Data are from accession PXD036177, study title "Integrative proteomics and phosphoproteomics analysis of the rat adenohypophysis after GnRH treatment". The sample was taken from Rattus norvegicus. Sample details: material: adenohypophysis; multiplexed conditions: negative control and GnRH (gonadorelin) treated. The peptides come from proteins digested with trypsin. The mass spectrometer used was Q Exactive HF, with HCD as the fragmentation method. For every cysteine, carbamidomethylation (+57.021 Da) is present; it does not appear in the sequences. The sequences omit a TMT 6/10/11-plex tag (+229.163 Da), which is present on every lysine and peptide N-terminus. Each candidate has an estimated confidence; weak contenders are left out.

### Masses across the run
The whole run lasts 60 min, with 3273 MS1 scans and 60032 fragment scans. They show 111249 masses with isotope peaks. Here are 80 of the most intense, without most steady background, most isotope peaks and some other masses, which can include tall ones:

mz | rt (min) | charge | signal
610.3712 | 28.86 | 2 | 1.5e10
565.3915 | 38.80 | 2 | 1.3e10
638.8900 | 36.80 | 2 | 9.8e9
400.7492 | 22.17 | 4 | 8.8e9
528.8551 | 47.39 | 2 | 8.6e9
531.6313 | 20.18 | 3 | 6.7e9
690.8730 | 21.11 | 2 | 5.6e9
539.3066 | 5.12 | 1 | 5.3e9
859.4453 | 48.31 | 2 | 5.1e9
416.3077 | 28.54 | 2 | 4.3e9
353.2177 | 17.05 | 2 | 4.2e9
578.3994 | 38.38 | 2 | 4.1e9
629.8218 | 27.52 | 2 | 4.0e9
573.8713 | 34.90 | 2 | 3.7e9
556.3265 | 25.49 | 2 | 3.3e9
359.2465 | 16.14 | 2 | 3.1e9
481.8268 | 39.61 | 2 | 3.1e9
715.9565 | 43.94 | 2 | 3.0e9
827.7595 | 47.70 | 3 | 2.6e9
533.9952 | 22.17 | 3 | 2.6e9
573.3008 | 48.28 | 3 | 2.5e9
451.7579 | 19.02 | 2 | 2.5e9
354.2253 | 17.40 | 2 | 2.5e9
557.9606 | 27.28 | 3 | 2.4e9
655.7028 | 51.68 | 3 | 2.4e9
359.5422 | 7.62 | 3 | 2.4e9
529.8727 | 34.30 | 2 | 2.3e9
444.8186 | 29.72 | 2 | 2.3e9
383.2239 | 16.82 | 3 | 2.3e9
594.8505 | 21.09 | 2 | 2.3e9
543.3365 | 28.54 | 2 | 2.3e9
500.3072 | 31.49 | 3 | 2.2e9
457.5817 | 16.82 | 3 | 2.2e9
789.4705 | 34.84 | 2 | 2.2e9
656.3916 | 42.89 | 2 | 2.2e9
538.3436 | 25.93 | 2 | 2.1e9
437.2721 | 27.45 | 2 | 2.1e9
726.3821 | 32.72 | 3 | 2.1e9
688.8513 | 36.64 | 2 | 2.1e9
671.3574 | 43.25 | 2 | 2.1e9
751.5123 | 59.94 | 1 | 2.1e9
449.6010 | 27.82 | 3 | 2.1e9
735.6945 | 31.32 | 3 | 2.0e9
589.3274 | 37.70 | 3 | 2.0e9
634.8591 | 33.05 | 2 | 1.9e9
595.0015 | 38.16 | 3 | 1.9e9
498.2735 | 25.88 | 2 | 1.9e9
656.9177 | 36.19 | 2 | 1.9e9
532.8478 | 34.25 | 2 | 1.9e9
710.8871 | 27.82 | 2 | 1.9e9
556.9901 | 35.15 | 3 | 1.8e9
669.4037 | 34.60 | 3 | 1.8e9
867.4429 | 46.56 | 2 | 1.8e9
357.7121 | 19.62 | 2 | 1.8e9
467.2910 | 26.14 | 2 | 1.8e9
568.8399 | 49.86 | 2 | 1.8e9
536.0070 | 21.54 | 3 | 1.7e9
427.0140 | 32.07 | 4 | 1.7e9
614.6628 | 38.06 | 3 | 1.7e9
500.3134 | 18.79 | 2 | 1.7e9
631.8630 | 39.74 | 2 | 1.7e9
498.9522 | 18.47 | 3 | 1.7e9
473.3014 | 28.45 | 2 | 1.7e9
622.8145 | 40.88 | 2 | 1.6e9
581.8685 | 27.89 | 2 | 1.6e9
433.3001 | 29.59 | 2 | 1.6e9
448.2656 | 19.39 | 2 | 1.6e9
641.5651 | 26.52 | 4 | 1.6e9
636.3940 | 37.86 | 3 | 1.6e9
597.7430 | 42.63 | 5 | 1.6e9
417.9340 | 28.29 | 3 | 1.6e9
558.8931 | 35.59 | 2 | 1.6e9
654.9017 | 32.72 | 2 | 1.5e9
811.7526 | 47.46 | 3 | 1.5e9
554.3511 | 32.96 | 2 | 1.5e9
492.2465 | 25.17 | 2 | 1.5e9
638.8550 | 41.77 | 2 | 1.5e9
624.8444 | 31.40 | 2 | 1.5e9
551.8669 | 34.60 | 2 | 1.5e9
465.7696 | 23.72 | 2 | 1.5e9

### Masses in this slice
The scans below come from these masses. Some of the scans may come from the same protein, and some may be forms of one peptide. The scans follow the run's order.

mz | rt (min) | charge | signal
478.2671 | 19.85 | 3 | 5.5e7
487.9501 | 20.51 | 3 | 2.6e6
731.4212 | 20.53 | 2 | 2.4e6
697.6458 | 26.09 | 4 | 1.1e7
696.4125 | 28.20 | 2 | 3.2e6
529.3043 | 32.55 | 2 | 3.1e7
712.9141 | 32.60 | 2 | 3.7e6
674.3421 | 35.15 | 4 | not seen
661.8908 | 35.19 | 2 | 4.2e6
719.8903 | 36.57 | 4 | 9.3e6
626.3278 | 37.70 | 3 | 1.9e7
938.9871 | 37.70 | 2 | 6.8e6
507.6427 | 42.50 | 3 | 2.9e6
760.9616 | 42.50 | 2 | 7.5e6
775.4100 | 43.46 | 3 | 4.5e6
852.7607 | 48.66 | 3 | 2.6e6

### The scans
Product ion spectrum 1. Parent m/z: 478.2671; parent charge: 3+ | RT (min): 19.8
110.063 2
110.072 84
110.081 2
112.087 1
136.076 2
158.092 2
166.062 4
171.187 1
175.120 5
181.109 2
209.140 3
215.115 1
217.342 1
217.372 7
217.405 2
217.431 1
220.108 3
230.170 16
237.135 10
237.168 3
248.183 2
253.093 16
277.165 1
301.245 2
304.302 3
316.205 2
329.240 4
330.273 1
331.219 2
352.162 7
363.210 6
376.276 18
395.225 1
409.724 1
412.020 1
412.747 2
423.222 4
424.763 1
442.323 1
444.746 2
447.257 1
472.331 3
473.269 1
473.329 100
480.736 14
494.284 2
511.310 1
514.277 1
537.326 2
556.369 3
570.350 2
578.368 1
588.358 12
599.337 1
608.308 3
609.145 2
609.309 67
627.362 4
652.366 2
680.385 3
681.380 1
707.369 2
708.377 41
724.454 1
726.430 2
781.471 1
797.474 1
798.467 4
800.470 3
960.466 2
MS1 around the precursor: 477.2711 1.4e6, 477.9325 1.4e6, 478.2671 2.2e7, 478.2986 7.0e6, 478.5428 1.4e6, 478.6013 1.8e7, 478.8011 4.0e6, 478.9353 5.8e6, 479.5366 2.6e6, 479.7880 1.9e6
Annotation:
* 376.28 = y1
* 473.33 = y2
* 237.17 = y2^2
* 588.36 = y3
* 363.21 = y4^2
* 412.75 = y5^2
* 331.22 = b1
* 494.28 = b2
* 609.31 = b3
* 708.38 = b4
* 423.22 = b5^2
* 960.47 = b6
* 480.74 = b6^2
* 570.35 = y3-H2O
* 680.39 = a4
* 209.14 = internal-VH-CO
* 237.14 = internal-VH
* 253.09 = internal-HD
* 352.16 = internal-DVH
* 110.07 = Imm-H
* 136.08 = Imm-Y
* 230.17 = whole tag
Top candidate: TYDVHDPK
P(correct): 99%
Other contenders: none found

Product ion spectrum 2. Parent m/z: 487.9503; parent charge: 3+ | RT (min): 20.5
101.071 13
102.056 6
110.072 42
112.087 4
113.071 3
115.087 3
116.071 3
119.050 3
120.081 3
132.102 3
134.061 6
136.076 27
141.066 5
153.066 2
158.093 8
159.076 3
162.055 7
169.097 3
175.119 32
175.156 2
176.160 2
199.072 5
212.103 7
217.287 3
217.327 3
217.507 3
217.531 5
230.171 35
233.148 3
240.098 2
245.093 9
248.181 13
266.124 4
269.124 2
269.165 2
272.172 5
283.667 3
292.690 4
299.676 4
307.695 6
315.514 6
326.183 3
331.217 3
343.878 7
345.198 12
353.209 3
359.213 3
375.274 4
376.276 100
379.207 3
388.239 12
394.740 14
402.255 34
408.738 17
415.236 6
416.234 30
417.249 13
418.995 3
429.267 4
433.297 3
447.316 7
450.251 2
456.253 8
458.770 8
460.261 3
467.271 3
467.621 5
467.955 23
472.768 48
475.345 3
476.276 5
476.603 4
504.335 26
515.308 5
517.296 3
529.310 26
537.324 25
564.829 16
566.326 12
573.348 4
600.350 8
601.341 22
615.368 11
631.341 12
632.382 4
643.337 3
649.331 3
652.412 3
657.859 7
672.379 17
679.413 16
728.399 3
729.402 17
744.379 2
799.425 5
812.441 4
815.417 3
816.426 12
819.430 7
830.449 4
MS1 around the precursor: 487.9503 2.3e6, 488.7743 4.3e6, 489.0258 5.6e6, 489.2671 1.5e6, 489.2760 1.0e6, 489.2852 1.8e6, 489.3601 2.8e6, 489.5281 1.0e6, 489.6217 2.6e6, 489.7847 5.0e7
Annotation:
* 376.28 = y1
* 504.34 = y2
* 359.21 = b1
* 601.34 = b3
* 672.38 = b4
* 729.40 = b5
* 830.45 = b6
* 615.37 = y3-NH3
* 812.44 = b6-H2O
* 331.22 = a1
* 460.26 = a2
* 573.35 = a3
* 101.07 = Imm-Q
* 102.06 = Imm-E
* 230.17 = whole tag
Top candidate: EELAGTQQK
P(correct): 99%
Other contenders: none found

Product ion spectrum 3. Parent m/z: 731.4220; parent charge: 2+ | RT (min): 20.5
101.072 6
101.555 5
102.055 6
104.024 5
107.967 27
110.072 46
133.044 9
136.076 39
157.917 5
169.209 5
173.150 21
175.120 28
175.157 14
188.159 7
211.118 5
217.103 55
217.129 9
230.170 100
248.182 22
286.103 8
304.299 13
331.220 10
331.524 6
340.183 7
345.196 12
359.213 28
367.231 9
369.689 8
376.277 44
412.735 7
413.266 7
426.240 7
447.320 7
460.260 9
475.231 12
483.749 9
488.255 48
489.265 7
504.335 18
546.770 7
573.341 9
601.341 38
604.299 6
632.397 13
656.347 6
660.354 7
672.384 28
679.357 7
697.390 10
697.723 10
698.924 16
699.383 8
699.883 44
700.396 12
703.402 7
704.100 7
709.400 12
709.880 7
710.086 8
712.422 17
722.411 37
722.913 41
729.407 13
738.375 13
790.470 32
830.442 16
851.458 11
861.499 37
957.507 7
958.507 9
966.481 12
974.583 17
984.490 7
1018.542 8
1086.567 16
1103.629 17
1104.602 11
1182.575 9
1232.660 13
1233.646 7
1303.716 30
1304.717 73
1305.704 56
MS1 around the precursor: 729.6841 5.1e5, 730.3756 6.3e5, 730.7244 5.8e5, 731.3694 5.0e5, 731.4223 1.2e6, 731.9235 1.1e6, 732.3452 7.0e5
The same neutral mass as scan 2, in a different charge state and at about the same time. Recurring here: that scan's b1, b3, b4, b5, b6, y1 and y2.
Annotation:
* 376.28 = y1
* 504.34 = y2
* 632.40 = y3
* 367.23 = y4^2
* 790.47 = y5
* 861.50 = y6
* 974.58 = y7
* 1103.63 = y8
* 359.21 = b1
* 488.26 = b2
* 601.34 = b3
* 672.38 = b4
* 729.41 = b5
* 830.44 = b6
* 958.51 = b7
* 1086.57 = b8
* 331.22 = a1
* 460.26 = a2
* 573.34 = a3
* 722.41 = prec-H2O^2
* 722.91 = prec-NH3^2
* 101.07 = Imm-Q
* 102.06 = Imm-E
* 230.17 = whole tag
Top candidate: EELAGTQQK
P(correct): 99%
Other contenders: none found

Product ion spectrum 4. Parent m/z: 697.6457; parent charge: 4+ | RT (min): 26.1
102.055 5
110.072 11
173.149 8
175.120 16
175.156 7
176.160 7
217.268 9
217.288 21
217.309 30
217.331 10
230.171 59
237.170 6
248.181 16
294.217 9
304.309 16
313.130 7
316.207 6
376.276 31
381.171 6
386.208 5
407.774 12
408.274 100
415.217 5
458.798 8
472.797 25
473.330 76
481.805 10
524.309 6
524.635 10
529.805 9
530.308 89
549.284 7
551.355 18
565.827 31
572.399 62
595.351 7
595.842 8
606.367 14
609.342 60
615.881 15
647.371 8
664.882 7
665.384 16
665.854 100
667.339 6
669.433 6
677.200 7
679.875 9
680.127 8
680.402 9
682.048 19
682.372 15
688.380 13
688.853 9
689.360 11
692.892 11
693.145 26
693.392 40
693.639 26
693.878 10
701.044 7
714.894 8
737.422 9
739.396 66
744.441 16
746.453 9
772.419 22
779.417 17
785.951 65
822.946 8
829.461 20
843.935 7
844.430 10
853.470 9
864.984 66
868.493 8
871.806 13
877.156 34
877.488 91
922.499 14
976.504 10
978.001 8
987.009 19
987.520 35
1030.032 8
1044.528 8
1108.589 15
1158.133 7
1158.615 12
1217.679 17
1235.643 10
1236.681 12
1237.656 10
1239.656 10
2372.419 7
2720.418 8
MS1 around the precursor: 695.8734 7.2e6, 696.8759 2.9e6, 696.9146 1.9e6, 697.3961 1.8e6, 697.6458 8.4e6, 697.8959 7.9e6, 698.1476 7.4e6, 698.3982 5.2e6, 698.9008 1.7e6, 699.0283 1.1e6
Annotation:
* 376.28 = y1
* 473.33 = y2
* 237.17 = y2^2
* 572.40 = y3
* 744.44 = y5
* 551.36 = y6^2
* 615.88 = y7^2
* 680.40 = y8^2
* 737.42 = y9^2
* 785.95 = y10^2
* 524.31 = y10^3
* 829.46 = y11^2
* 864.98 = y12^2
* 922.50 = y13^2
* 987.01 = y14^2
* 1044.53 = y15^2
* 294.22 = b1^2
* 408.27 = b3^2
* 472.80 = b4^2
* 530.31 = b5^2
* 565.83 = b6^2
* 1217.68 = b7
* 609.34 = b7^2
* 714.89 = b9^2
* 779.42 = b10^2
* 843.94 = b11^2
* 682.05 = b12^3
* 701.04 = b13^3
* 1108.59 = b14^2
* 739.40 = b14^3
* 1158.13 = b15^2
* 772.42 = b15^3
* 978.00 = y14-H2O^2
* 693.15 = prec-H2O^4
* 693.39 = prec-NH3^4
* 102.06 = Imm-E
* 230.17 = whole tag
* 693.64 = prec-NH3^4 isotope
* 844.43 = b11^2 isotope
Top candidate: KLDEDASPNEEKGDVPK
P(correct): 99%
Other contenders: none found

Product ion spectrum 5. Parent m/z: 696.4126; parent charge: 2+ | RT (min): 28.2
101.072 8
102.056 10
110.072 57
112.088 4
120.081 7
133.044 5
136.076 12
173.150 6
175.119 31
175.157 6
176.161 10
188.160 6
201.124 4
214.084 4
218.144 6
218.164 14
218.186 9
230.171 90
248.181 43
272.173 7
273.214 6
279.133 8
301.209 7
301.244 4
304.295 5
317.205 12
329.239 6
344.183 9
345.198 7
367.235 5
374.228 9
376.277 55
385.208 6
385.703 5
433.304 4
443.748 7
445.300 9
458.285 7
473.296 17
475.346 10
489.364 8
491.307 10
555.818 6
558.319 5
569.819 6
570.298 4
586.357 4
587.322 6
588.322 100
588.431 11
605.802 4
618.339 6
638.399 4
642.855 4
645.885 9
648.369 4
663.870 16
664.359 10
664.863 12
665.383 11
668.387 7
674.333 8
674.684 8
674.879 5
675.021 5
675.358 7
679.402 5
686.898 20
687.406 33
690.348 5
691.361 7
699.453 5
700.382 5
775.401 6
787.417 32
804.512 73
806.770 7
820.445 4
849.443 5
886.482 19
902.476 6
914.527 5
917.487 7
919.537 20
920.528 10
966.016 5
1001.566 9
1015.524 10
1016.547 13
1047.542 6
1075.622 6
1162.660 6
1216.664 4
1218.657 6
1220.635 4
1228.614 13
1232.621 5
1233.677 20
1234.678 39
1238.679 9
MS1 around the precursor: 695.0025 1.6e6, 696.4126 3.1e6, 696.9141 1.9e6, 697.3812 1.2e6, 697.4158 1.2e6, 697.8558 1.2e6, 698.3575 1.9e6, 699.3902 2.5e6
Annotation:
* 376.28 = y1
* 475.35 = y2
* 588.43 = y3
* 804.51 = y5
* 919.54 = y6
* 1075.62 = y8
* 317.21 = b1
* 374.23 = b2
* 473.30 = b3
* 588.32 = b4
* 675.36 = b5
* 917.49 = b7
* 1016.55 = b8
* 699.45 = y4-H2O
* 1001.57 = y7-NH3
* 445.30 = a3
* 687.41 = prec-H2O^2
* 102.06 = Imm-E
* 230.17 = whole tag
Top candidate: SGVN[Deamidated]SELVK
P(correct): 99%
Other contenders: none found

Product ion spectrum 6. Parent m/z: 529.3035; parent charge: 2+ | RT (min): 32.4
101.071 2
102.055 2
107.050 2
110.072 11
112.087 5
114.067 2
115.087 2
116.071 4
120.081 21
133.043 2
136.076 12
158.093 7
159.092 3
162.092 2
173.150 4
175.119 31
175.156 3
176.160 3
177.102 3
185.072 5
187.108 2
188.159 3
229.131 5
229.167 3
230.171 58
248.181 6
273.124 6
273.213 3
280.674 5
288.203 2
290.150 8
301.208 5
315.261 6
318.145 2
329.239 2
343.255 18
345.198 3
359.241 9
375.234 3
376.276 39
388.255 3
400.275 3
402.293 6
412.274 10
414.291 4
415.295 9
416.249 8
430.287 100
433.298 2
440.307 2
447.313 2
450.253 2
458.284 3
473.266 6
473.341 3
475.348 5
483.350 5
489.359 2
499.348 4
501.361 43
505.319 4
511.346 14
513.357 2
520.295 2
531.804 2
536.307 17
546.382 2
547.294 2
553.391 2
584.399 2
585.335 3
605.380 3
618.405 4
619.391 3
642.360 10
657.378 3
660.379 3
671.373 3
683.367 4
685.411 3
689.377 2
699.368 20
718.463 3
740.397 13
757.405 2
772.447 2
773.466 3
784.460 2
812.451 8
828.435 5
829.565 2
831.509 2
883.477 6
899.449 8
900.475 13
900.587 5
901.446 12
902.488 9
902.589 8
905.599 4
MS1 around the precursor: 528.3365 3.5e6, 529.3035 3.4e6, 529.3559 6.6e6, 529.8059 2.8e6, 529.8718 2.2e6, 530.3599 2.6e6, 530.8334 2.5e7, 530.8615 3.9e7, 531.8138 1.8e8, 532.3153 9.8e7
Annotation:
* 175.12 = y1
* 359.24 = y3
* 585.34 = y5
* 642.36 = y6
* 416.25 = b1
* 473.27 = b2
* 699.37 = b4
* 812.45 = b5
* 158.09 = y1-NH3
* 229.13 = y2-NH3
* 388.26 = a1
* 671.37 = a4
* 784.46 = a5
* 520.30 = prec-H2O^2
* 102.06 = Imm-E
* 112.09 = Imm-R-NH3
* 159.09 = Imm-W
* 230.17 = whole tag
Top candidate: WGPELAR
P(correct): 98%
Other contenders: none found

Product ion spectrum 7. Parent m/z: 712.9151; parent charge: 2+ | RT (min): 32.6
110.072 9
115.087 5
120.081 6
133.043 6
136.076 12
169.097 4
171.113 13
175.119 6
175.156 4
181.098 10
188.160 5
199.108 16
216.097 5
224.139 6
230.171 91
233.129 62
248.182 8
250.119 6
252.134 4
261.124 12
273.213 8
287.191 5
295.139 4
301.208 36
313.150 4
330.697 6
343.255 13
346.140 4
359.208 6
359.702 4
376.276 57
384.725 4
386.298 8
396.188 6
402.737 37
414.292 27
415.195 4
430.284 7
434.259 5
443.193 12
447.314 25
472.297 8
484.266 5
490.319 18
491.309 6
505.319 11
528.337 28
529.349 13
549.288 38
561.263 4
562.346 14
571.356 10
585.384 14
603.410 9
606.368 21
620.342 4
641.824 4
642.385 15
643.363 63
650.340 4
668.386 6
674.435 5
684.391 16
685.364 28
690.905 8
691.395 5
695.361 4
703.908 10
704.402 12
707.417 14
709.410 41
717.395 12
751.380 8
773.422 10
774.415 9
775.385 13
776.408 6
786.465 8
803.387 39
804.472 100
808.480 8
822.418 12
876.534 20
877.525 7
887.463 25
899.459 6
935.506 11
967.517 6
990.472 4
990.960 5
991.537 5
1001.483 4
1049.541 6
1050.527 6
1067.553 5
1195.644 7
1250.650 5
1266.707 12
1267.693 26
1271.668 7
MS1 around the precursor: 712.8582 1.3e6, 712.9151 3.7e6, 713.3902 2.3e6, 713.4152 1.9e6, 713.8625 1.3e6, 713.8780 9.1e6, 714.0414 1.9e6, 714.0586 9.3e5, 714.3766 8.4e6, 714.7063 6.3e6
Annotation:
* 376.28 = y1
* 490.32 = y2
* 603.41 = y3
* 674.44 = y4
* 876.53 = y6
* 287.19 = b1
* 434.26 = b2
* 549.29 = b3
* 650.34 = b4
* 751.38 = b5
* 822.42 = b6
* 935.51 = b7
* 1049.54 = b8
* 703.91 = prec-H2O^2
* 704.40 = prec-NH3^2
* 120.08 = Imm-F
* 230.17 = whole tag
Top candidate: GFDTTAINK
P(correct): 99%
Other contenders: none found

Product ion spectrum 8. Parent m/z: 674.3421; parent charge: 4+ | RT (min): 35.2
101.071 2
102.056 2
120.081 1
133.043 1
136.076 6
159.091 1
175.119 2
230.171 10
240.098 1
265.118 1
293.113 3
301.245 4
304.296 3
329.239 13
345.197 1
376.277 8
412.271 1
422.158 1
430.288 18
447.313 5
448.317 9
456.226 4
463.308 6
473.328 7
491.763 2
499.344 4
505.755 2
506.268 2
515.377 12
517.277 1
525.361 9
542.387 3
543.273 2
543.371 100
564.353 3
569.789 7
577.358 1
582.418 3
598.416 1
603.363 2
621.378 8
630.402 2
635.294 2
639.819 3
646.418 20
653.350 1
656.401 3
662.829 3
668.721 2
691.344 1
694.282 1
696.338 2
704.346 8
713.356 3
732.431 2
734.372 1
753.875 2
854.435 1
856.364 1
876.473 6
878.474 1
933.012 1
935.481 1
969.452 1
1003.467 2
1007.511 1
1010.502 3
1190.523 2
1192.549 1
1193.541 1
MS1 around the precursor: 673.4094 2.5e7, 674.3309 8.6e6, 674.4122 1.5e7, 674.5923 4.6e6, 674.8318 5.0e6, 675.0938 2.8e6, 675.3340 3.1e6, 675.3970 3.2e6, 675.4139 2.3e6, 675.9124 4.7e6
Annotation:
* 376.28 = y1
* 463.31 = y2
* 564.35 = y3
* 621.38 = y4
* 878.47 = y6
* 1007.51 = y7
* 329.24 = b1
* 854.44 = b6
* 456.23 = b7^2
* 1010.50 = b8
* 505.76 = b8^2
* 569.79 = b9^2
* 662.83 = b10^2
* 713.36 = b11^2
* 603.36 = y4-H2O
* 704.35 = b11-H2O^2
* 753.88 = b12-H2O^2
* 301.25 = a1
* 422.16 = internal-YEE
* 101.07 = Imm-Q
* 102.06 = Imm-E
* 136.08 = Imm-Y
* 159.09 = Imm-W
* 230.17 = whole tag
Top candidate: VAHSDDGVQWTVYEEQGTSK
P(correct): 99%
Other contenders: none found

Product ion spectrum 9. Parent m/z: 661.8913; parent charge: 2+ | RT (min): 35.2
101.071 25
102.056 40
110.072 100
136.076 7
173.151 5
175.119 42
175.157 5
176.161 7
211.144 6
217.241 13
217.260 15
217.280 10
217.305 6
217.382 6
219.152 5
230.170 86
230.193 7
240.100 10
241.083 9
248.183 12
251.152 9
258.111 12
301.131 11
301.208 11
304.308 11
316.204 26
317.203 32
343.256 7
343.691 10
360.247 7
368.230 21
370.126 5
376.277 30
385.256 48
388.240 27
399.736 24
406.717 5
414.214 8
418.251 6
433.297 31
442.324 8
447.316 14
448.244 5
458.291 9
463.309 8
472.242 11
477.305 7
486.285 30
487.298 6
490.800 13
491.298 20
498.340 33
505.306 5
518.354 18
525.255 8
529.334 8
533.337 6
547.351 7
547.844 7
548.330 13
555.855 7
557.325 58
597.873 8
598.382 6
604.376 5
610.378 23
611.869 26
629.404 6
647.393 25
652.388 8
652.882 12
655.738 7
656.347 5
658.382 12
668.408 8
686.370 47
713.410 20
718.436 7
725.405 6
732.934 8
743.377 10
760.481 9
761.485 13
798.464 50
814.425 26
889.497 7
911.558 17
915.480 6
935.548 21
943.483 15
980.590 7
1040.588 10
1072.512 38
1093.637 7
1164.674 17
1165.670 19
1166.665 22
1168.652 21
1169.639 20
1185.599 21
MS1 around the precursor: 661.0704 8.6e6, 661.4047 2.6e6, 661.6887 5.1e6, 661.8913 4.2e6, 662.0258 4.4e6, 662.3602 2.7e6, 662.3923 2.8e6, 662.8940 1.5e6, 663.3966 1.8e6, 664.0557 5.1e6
Annotation:
* 376.28 = y1
* 463.31 = y2
* 610.38 = y3
* 725.41 = y4
* 935.55 = y6
* 317.20 = b1
* 388.24 = b2
* 598.38 = b4
* 713.41 = b5
* 360.25 = a2
* 652.88 = prec-H2O^2
* 230.17 = whole tag
Top candidate: SAPIDFSK
P(correct): 75%
Other contenders: none found

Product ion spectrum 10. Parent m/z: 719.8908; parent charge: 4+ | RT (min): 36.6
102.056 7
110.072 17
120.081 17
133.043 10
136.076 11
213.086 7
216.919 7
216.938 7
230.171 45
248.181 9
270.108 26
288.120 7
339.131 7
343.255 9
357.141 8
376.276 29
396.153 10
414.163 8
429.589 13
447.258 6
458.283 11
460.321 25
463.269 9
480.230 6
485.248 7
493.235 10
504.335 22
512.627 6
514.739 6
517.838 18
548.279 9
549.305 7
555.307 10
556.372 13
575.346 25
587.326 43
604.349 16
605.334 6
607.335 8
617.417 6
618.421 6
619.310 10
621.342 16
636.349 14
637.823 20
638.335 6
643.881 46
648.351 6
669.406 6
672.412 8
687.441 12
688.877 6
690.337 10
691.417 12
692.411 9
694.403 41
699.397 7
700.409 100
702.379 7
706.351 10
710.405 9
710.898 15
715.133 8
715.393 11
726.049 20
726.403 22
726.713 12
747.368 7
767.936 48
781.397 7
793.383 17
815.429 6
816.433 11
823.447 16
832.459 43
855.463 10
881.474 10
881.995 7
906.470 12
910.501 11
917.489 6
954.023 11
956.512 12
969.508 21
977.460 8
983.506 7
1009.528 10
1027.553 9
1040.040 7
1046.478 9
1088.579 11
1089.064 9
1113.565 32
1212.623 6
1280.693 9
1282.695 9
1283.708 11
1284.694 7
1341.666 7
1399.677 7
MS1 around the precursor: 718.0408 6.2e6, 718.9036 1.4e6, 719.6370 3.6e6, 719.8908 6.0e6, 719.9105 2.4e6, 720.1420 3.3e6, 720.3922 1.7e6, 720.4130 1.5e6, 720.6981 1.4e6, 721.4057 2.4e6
Annotation:
* 376.28 = y1
* 460.32 = y4^2
* 517.84 = y5^2
* 575.35 = y6^2
* 643.88 = y7^2
* 429.59 = y7^3
* 694.40 = y8^2
* 463.27 = y8^3
* 767.94 = y9^2
* 832.46 = y10^2
* 555.31 = y10^3
* 882.00 = y11^2
* 910.50 = y12^2
* 607.34 = y12^3
* 954.02 = y13^2
* 636.35 = y13^3
* 1040.04 = y15^2
* 1088.58 = y16^2
* 726.05 = y16^3
* 458.28 = b2
* 587.33 = b3
* 700.41 = b4
* 969.51 = b7
* 1113.57 = b9
* 1212.62 = b10
* 1341.67 = b11
* 823.45 = y10-H2O^2
* 672.41 = a4
* 715.13 = prec-H2O^4
* 715.39 = prec-NH3^4
* 270.11 = internal-PGD
* 357.14 = internal-PGDS
* 414.16 = internal-PGDSG
* 102.06 = Imm-E
* 110.07 = Imm-H
* 120.08 = Imm-F
* 230.17 = whole tag
Top candidate: VEELPGDSGVEFTHDDSVKK picked at isotope +1
P(correct): 99%
Other contenders: none found

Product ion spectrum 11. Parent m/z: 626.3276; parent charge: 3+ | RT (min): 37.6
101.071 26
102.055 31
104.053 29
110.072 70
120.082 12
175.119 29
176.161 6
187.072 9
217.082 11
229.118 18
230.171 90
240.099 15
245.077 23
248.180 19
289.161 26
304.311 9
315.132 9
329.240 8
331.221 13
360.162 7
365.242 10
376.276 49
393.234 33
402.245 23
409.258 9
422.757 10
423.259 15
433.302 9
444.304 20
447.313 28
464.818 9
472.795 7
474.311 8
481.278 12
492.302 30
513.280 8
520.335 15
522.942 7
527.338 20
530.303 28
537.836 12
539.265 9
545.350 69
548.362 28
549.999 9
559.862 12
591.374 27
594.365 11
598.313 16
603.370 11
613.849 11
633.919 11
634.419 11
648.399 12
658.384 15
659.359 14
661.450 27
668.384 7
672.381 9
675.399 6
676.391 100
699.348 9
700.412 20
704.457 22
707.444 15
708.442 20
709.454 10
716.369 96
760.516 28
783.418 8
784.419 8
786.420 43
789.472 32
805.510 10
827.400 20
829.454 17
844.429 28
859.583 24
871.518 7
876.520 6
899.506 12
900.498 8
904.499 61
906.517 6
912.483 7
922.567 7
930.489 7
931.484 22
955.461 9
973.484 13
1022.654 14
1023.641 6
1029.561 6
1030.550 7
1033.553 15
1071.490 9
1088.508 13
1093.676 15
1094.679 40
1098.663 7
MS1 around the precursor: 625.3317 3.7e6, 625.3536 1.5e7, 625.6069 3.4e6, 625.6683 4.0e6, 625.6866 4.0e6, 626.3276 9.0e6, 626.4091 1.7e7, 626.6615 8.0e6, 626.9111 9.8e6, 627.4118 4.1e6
Annotation:
* 175.12 = y1
* 289.16 = y2
* 402.25 = y3
* 530.30 = y4
* 659.36 = y5
* 716.37 = y6
* 844.43 = y7
* 973.48 = y8
* 1088.51 = y9
* 331.22 = b1
* 444.30 = b2
* 545.35 = b3
* 676.39 = b4
* 789.47 = b5
* 904.50 = b6
* 1033.55 = b7
* 513.28 = y4-NH3
* 699.35 = y6-NH3
* 827.40 = y7-NH3
* 955.46 = y8-H2O
* 1071.49 = y9-NH3
* 527.34 = b3-H2O
* 658.38 = b4-H2O
* 648.40 = a4
* 315.13 = internal-EQG
* 360.16 = internal-MLD
* 101.07 = Imm-Q
* 102.06 = Imm-E
* 104.05 = Imm-M
* 230.17 = whole tag
Top candidate: TITMLDEQGEQLNR
P(correct): 99%
Other contenders: none found
Apparently also in the isolation window: YVVLTAK [z=2] - y1 376.28, y2 447.31, b2 492.30, y3 548.36, b3 591.37, y4 661.45, b4 704.46, y5 760.52, y6 859.58

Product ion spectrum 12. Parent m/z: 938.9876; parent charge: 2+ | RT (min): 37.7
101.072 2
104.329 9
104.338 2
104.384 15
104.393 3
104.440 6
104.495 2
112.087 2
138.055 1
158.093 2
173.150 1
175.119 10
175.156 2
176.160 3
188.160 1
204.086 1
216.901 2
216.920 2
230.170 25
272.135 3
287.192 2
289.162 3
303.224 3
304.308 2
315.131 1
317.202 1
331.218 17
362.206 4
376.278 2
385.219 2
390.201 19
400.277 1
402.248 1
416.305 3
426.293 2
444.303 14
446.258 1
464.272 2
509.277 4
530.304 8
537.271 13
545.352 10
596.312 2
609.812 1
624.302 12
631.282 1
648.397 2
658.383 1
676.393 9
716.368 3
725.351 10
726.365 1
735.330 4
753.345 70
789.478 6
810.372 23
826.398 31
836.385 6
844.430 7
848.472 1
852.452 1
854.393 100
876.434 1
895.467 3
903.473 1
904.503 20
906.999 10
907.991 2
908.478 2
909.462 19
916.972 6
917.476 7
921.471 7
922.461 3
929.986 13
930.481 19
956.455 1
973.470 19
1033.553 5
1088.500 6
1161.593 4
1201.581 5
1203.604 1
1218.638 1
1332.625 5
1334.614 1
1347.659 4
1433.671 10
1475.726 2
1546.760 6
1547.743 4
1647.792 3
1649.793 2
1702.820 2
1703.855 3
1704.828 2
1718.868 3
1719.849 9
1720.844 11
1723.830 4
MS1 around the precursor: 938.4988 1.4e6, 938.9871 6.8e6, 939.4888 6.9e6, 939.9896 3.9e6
Same neutral mass as scan 11, at another charge and at about the same time. Shared peaks include that scan's y1, y2, y3, y4, y6, y7, y8 and y9.
Annotation:
* 175.12 = y1
* 289.16 = y2
* 402.25 = y3
* 530.30 = y4
* 716.37 = y6
* 844.43 = y7
* 973.47 = y8
* 1088.50 = y9
* 1201.58 = y10
* 1332.63 = y11
* 1433.67 = y12
* 1546.76 = y13
* 331.22 = b1
* 444.30 = b2
* 545.35 = b3
* 676.39 = b4
* 789.48 = b5
* 904.50 = b6
* 1033.55 = b7
* 1161.59 = b8
* 1218.64 = b9
* 1347.66 = b10
* 1475.73 = b11
* 158.09 = y1-NH3
* 272.14 = y2-NH3
* 385.22 = y3-NH3
* 956.46 = y8-NH3
* 426.29 = b2-H2O
* 658.38 = b4-H2O
* 303.22 = a1
* 416.31 = a2
* 648.40 = a4
* 929.99 = prec-H2O^2
* 930.48 = prec-NH3^2
* 315.13 = internal-EQG
* 101.07 = Imm-Q
* 112.09 = Imm-R-NH3
* 230.17 = whole tag
Top candidate: TITMLDEQGEQLNR
P(correct): 99%
Other contenders: none found

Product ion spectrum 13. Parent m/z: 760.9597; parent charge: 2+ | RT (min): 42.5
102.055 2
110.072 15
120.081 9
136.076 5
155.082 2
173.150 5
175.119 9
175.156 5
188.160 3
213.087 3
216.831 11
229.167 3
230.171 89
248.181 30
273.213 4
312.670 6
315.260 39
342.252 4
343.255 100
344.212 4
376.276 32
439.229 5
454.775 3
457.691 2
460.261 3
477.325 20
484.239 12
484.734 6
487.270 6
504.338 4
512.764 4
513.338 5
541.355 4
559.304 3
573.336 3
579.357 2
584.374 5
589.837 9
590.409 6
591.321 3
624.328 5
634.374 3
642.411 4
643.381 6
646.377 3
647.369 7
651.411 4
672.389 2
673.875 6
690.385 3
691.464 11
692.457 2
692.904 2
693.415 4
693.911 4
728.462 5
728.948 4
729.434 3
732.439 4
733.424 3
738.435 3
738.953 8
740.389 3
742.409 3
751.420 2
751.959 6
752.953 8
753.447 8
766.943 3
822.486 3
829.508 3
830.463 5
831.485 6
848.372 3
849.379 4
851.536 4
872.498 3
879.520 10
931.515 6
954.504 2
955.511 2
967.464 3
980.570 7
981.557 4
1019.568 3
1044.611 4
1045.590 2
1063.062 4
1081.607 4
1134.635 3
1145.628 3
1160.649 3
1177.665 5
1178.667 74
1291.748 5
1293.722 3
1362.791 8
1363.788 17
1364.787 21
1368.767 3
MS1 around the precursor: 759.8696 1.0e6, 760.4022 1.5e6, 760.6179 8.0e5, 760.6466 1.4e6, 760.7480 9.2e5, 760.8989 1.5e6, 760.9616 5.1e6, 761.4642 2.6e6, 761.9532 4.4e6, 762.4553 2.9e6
Annotation:
* 376.28 = y1
* 477.33 = y2
* 590.41 = y3
* 691.46 = y4
* 879.52 = y6
* 980.57 = y7
* 1081.61 = y8
* 1178.67 = y9
* 589.84 = y9^2
* 343.26 = b1
* 541.36 = b3
* 642.41 = b4
* 830.46 = b6
* 931.52 = b7
* 1044.61 = b8
* 1160.65 = y9-H2O
* 315.26 = a1
* 751.96 = prec-H2O^2
* 230.17 = whole tag
Top candidate: LPTTGMTITK
P(correct): 99%
Other contenders: none found

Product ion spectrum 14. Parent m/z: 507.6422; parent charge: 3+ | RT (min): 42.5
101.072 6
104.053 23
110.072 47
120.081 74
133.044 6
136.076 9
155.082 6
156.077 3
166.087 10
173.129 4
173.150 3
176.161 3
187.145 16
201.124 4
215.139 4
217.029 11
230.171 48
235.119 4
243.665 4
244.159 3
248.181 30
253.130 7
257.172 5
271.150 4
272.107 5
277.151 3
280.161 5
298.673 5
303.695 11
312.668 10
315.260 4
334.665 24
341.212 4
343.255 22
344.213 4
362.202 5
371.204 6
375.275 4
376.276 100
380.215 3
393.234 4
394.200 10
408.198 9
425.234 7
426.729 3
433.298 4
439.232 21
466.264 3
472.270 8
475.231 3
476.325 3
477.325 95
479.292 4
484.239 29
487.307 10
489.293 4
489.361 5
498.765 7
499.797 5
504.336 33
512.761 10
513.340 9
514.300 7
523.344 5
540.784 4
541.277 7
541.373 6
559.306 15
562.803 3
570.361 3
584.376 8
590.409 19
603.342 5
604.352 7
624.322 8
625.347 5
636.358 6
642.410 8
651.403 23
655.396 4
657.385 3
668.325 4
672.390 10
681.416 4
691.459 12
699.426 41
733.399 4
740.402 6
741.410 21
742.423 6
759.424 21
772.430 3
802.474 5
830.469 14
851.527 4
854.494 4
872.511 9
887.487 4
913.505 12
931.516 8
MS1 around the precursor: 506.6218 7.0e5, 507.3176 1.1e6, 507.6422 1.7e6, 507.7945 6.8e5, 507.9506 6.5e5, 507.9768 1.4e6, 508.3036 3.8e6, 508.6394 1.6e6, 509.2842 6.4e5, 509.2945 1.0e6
Same neutral mass as scan 13, in a different charge state and at about the same time. Recurring here: scan 13's b1, b4, b6, b7, y1, y2, y3 and y4.
Annotation:
* 376.28 = y1
* 477.33 = y2
* 590.41 = y3
* 691.46 = y4
* 343.26 = b1
* 642.41 = b4
* 699.43 = b5
* 830.47 = b6
* 931.52 = b7
* 523.34 = b3-H2O
* 681.42 = b5-H2O
* 913.51 = b7-H2O
* 315.26 = a1
* 802.47 = a6
* 104.05 = Imm-M
* 230.17 = whole tag
Top candidate: LPTTGMTITK
P(correct): 99%
Other contenders: none found

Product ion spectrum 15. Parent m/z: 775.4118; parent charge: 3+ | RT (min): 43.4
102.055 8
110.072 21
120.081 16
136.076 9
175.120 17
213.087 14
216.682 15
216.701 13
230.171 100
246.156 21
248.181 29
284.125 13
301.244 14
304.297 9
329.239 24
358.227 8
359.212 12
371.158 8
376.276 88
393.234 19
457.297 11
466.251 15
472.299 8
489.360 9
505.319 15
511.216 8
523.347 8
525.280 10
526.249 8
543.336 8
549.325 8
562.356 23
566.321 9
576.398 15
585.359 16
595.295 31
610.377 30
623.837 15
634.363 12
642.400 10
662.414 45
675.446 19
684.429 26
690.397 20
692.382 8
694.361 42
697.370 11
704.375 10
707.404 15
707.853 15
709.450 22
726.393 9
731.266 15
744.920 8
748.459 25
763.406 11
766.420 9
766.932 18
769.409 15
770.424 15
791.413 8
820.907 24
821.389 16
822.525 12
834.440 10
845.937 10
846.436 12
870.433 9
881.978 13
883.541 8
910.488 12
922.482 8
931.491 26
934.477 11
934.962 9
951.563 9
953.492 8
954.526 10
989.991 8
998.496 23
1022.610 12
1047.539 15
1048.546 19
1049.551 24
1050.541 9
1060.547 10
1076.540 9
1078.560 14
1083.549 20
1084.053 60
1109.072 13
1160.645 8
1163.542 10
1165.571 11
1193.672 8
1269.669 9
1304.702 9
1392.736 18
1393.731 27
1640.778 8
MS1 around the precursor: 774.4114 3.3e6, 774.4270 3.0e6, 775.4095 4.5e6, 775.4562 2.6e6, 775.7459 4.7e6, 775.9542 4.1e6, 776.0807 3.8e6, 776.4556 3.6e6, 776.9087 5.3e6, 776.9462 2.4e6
Annotation:
* 376.28 = y1
* 505.32 = y2
* 634.36 = y3
* 763.41 = y4
* 834.44 = y5
* 931.49 = y6
* 466.25 = y6^2
* 1078.56 = y7
* 1392.74 = y10
* 1640.78 = y12
* 820.91 = y12^2
* 870.43 = y13^2
* 934.48 = y14^2
* 998.50 = y15^2
* 329.24 = b1
* 457.30 = b2
* 585.36 = b3
* 684.43 = b4
* 1393.73 = b10
* 1060.55 = y7-H2O
* 989.99 = y15-NH3^2
* 301.24 = a1
* 769.41 = prec-H2O^3
* 102.06 = Imm-E
* 120.08 = Imm-F
* 230.17 = whole tag
Top candidate: VQQVPENISFPAEEEK plus a sodium ion in place of a proton (+21.982 Da), site not determined
P(correct): 90%
Other contenders: none found

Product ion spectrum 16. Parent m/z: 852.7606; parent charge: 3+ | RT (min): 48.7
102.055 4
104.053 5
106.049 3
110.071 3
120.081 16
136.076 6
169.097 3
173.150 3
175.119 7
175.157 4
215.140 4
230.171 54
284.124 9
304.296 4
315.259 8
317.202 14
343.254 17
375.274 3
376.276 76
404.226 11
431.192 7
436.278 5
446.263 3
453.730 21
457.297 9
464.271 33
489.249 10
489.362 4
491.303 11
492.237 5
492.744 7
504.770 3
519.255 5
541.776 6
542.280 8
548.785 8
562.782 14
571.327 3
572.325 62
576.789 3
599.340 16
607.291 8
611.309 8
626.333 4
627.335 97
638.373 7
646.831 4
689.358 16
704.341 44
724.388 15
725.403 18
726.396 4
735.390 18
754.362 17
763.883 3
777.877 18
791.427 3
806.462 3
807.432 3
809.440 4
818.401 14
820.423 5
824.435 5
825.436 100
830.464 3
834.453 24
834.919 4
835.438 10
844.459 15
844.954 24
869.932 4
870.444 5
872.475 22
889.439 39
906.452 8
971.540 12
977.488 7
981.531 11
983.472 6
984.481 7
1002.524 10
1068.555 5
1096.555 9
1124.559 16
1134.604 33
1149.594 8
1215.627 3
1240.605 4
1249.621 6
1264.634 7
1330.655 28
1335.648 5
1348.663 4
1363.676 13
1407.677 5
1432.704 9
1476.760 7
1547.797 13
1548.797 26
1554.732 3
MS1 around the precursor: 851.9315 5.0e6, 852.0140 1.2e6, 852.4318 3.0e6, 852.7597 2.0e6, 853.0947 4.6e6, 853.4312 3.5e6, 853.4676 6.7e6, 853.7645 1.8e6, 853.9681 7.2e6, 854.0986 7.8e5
Annotation:
* 175.12 = y1
* 404.23 = y3
* 519.26 = y4
* 689.36 = y6
* 818.40 = y7
* 889.44 = y8
* 1002.52 = y9
* 1149.59 = y10
* 1335.65 = y12
* 1432.70 = y13
* 791.43 = b4
* 906.45 = b5
* 453.73 = b5^2
* 977.49 = b6
* 489.25 = b6^2
* 1124.56 = b7
* 562.78 = b7^2
* 611.31 = b8^2
* 646.83 = b9^2
* 1407.68 = b10
* 704.34 = b10^2
* 1554.73 = b11
* 777.88 = b11^2
* 869.93 = b13^2
* 284.12 = internal-PAD
* 431.19 = internal-DAFP
* 102.06 = Imm-E
* 120.08 = Imm-F
* 230.17 = whole tag
Top candidate: REFEDAFPADFIAEGIDQTR
P(correct): 99%
Other contenders: none found
Apparently also in the isolation window: LNDYVFSFDK [z=2] - y1 376.28, b2 457.30, y2 491.30, b3 572.33, y3 638.37, y4 725.40, b4 735.39, b5 834.45, y5 872.48, y6 971.54, b6 981.53, b7 1068.56, y7 1134.60, b8 1215.63, b9 1330.66, y9 1363.68

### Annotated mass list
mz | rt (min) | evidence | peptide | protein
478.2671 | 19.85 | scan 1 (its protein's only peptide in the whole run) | TYDVHDPK | Odr4 (rests on one peptide)
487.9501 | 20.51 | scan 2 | EELAGTQQK | Klc2
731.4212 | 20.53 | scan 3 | EELAGTQQK | Klc2
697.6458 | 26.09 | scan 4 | KLDEDASPNEEKGDVPK | Klc2
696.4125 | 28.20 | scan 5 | SGVN[Deamidated]SELVK | Dek
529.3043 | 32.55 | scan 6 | WGPELAR | Mfge8
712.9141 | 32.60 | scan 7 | GFDTTAINK | Arhgef7
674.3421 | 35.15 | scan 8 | VAHSDDGVQWTVYEEQGTSK | Mfge8
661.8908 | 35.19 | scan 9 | SAPIDFSK (uncertain) | Mesd, if the peptide is right
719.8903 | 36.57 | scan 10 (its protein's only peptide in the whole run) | VEELPGDSGVEFTHDDSVKK picked at isotope +1 | Fbxo2 (rests on one peptide)
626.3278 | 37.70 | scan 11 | TITMLDEQGEQLNR | Snap23
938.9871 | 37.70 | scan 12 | TITMLDEQGEQLNR | Snap23
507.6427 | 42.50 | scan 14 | LPTTGMTITK | Arhgef7
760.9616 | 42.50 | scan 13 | LPTTGMTITK | Arhgef7
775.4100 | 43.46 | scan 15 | VQQVPENISFPAEEEK and a sodium ion in place of a proton (+21.982 Da), position not fixed by the fragments | Iars1
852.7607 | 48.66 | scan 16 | REFEDAFPADFIAEGIDQTR | Iars1

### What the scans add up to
- Scans 2, 3 and 4: 2 peptides of Kinesin light chain (Klc2, A0A8I5Y868). These scans cover residues 181-189 and 215-231 of its 692 residues.
- Scans 6 and 8: 2 peptides of Lactadherin (Mfge8, P70490). These scans cover residues 142-148 and 363-382 of its 427 residues.
- Scans 7, 13 and 14: 2 peptides of Rho guanine nucleotide exchange factor 7 (Arhgef7, O55043). These scans cover residues 83-91 and 348-357 of its 646 residues.
- Scans 15 and 16: 2 peptides of Isoleucine--tRNA ligase, cytoplasmic (Iars1, F1LS86). These scans cover residues 2-17 and 546-565 of its 1262 residues.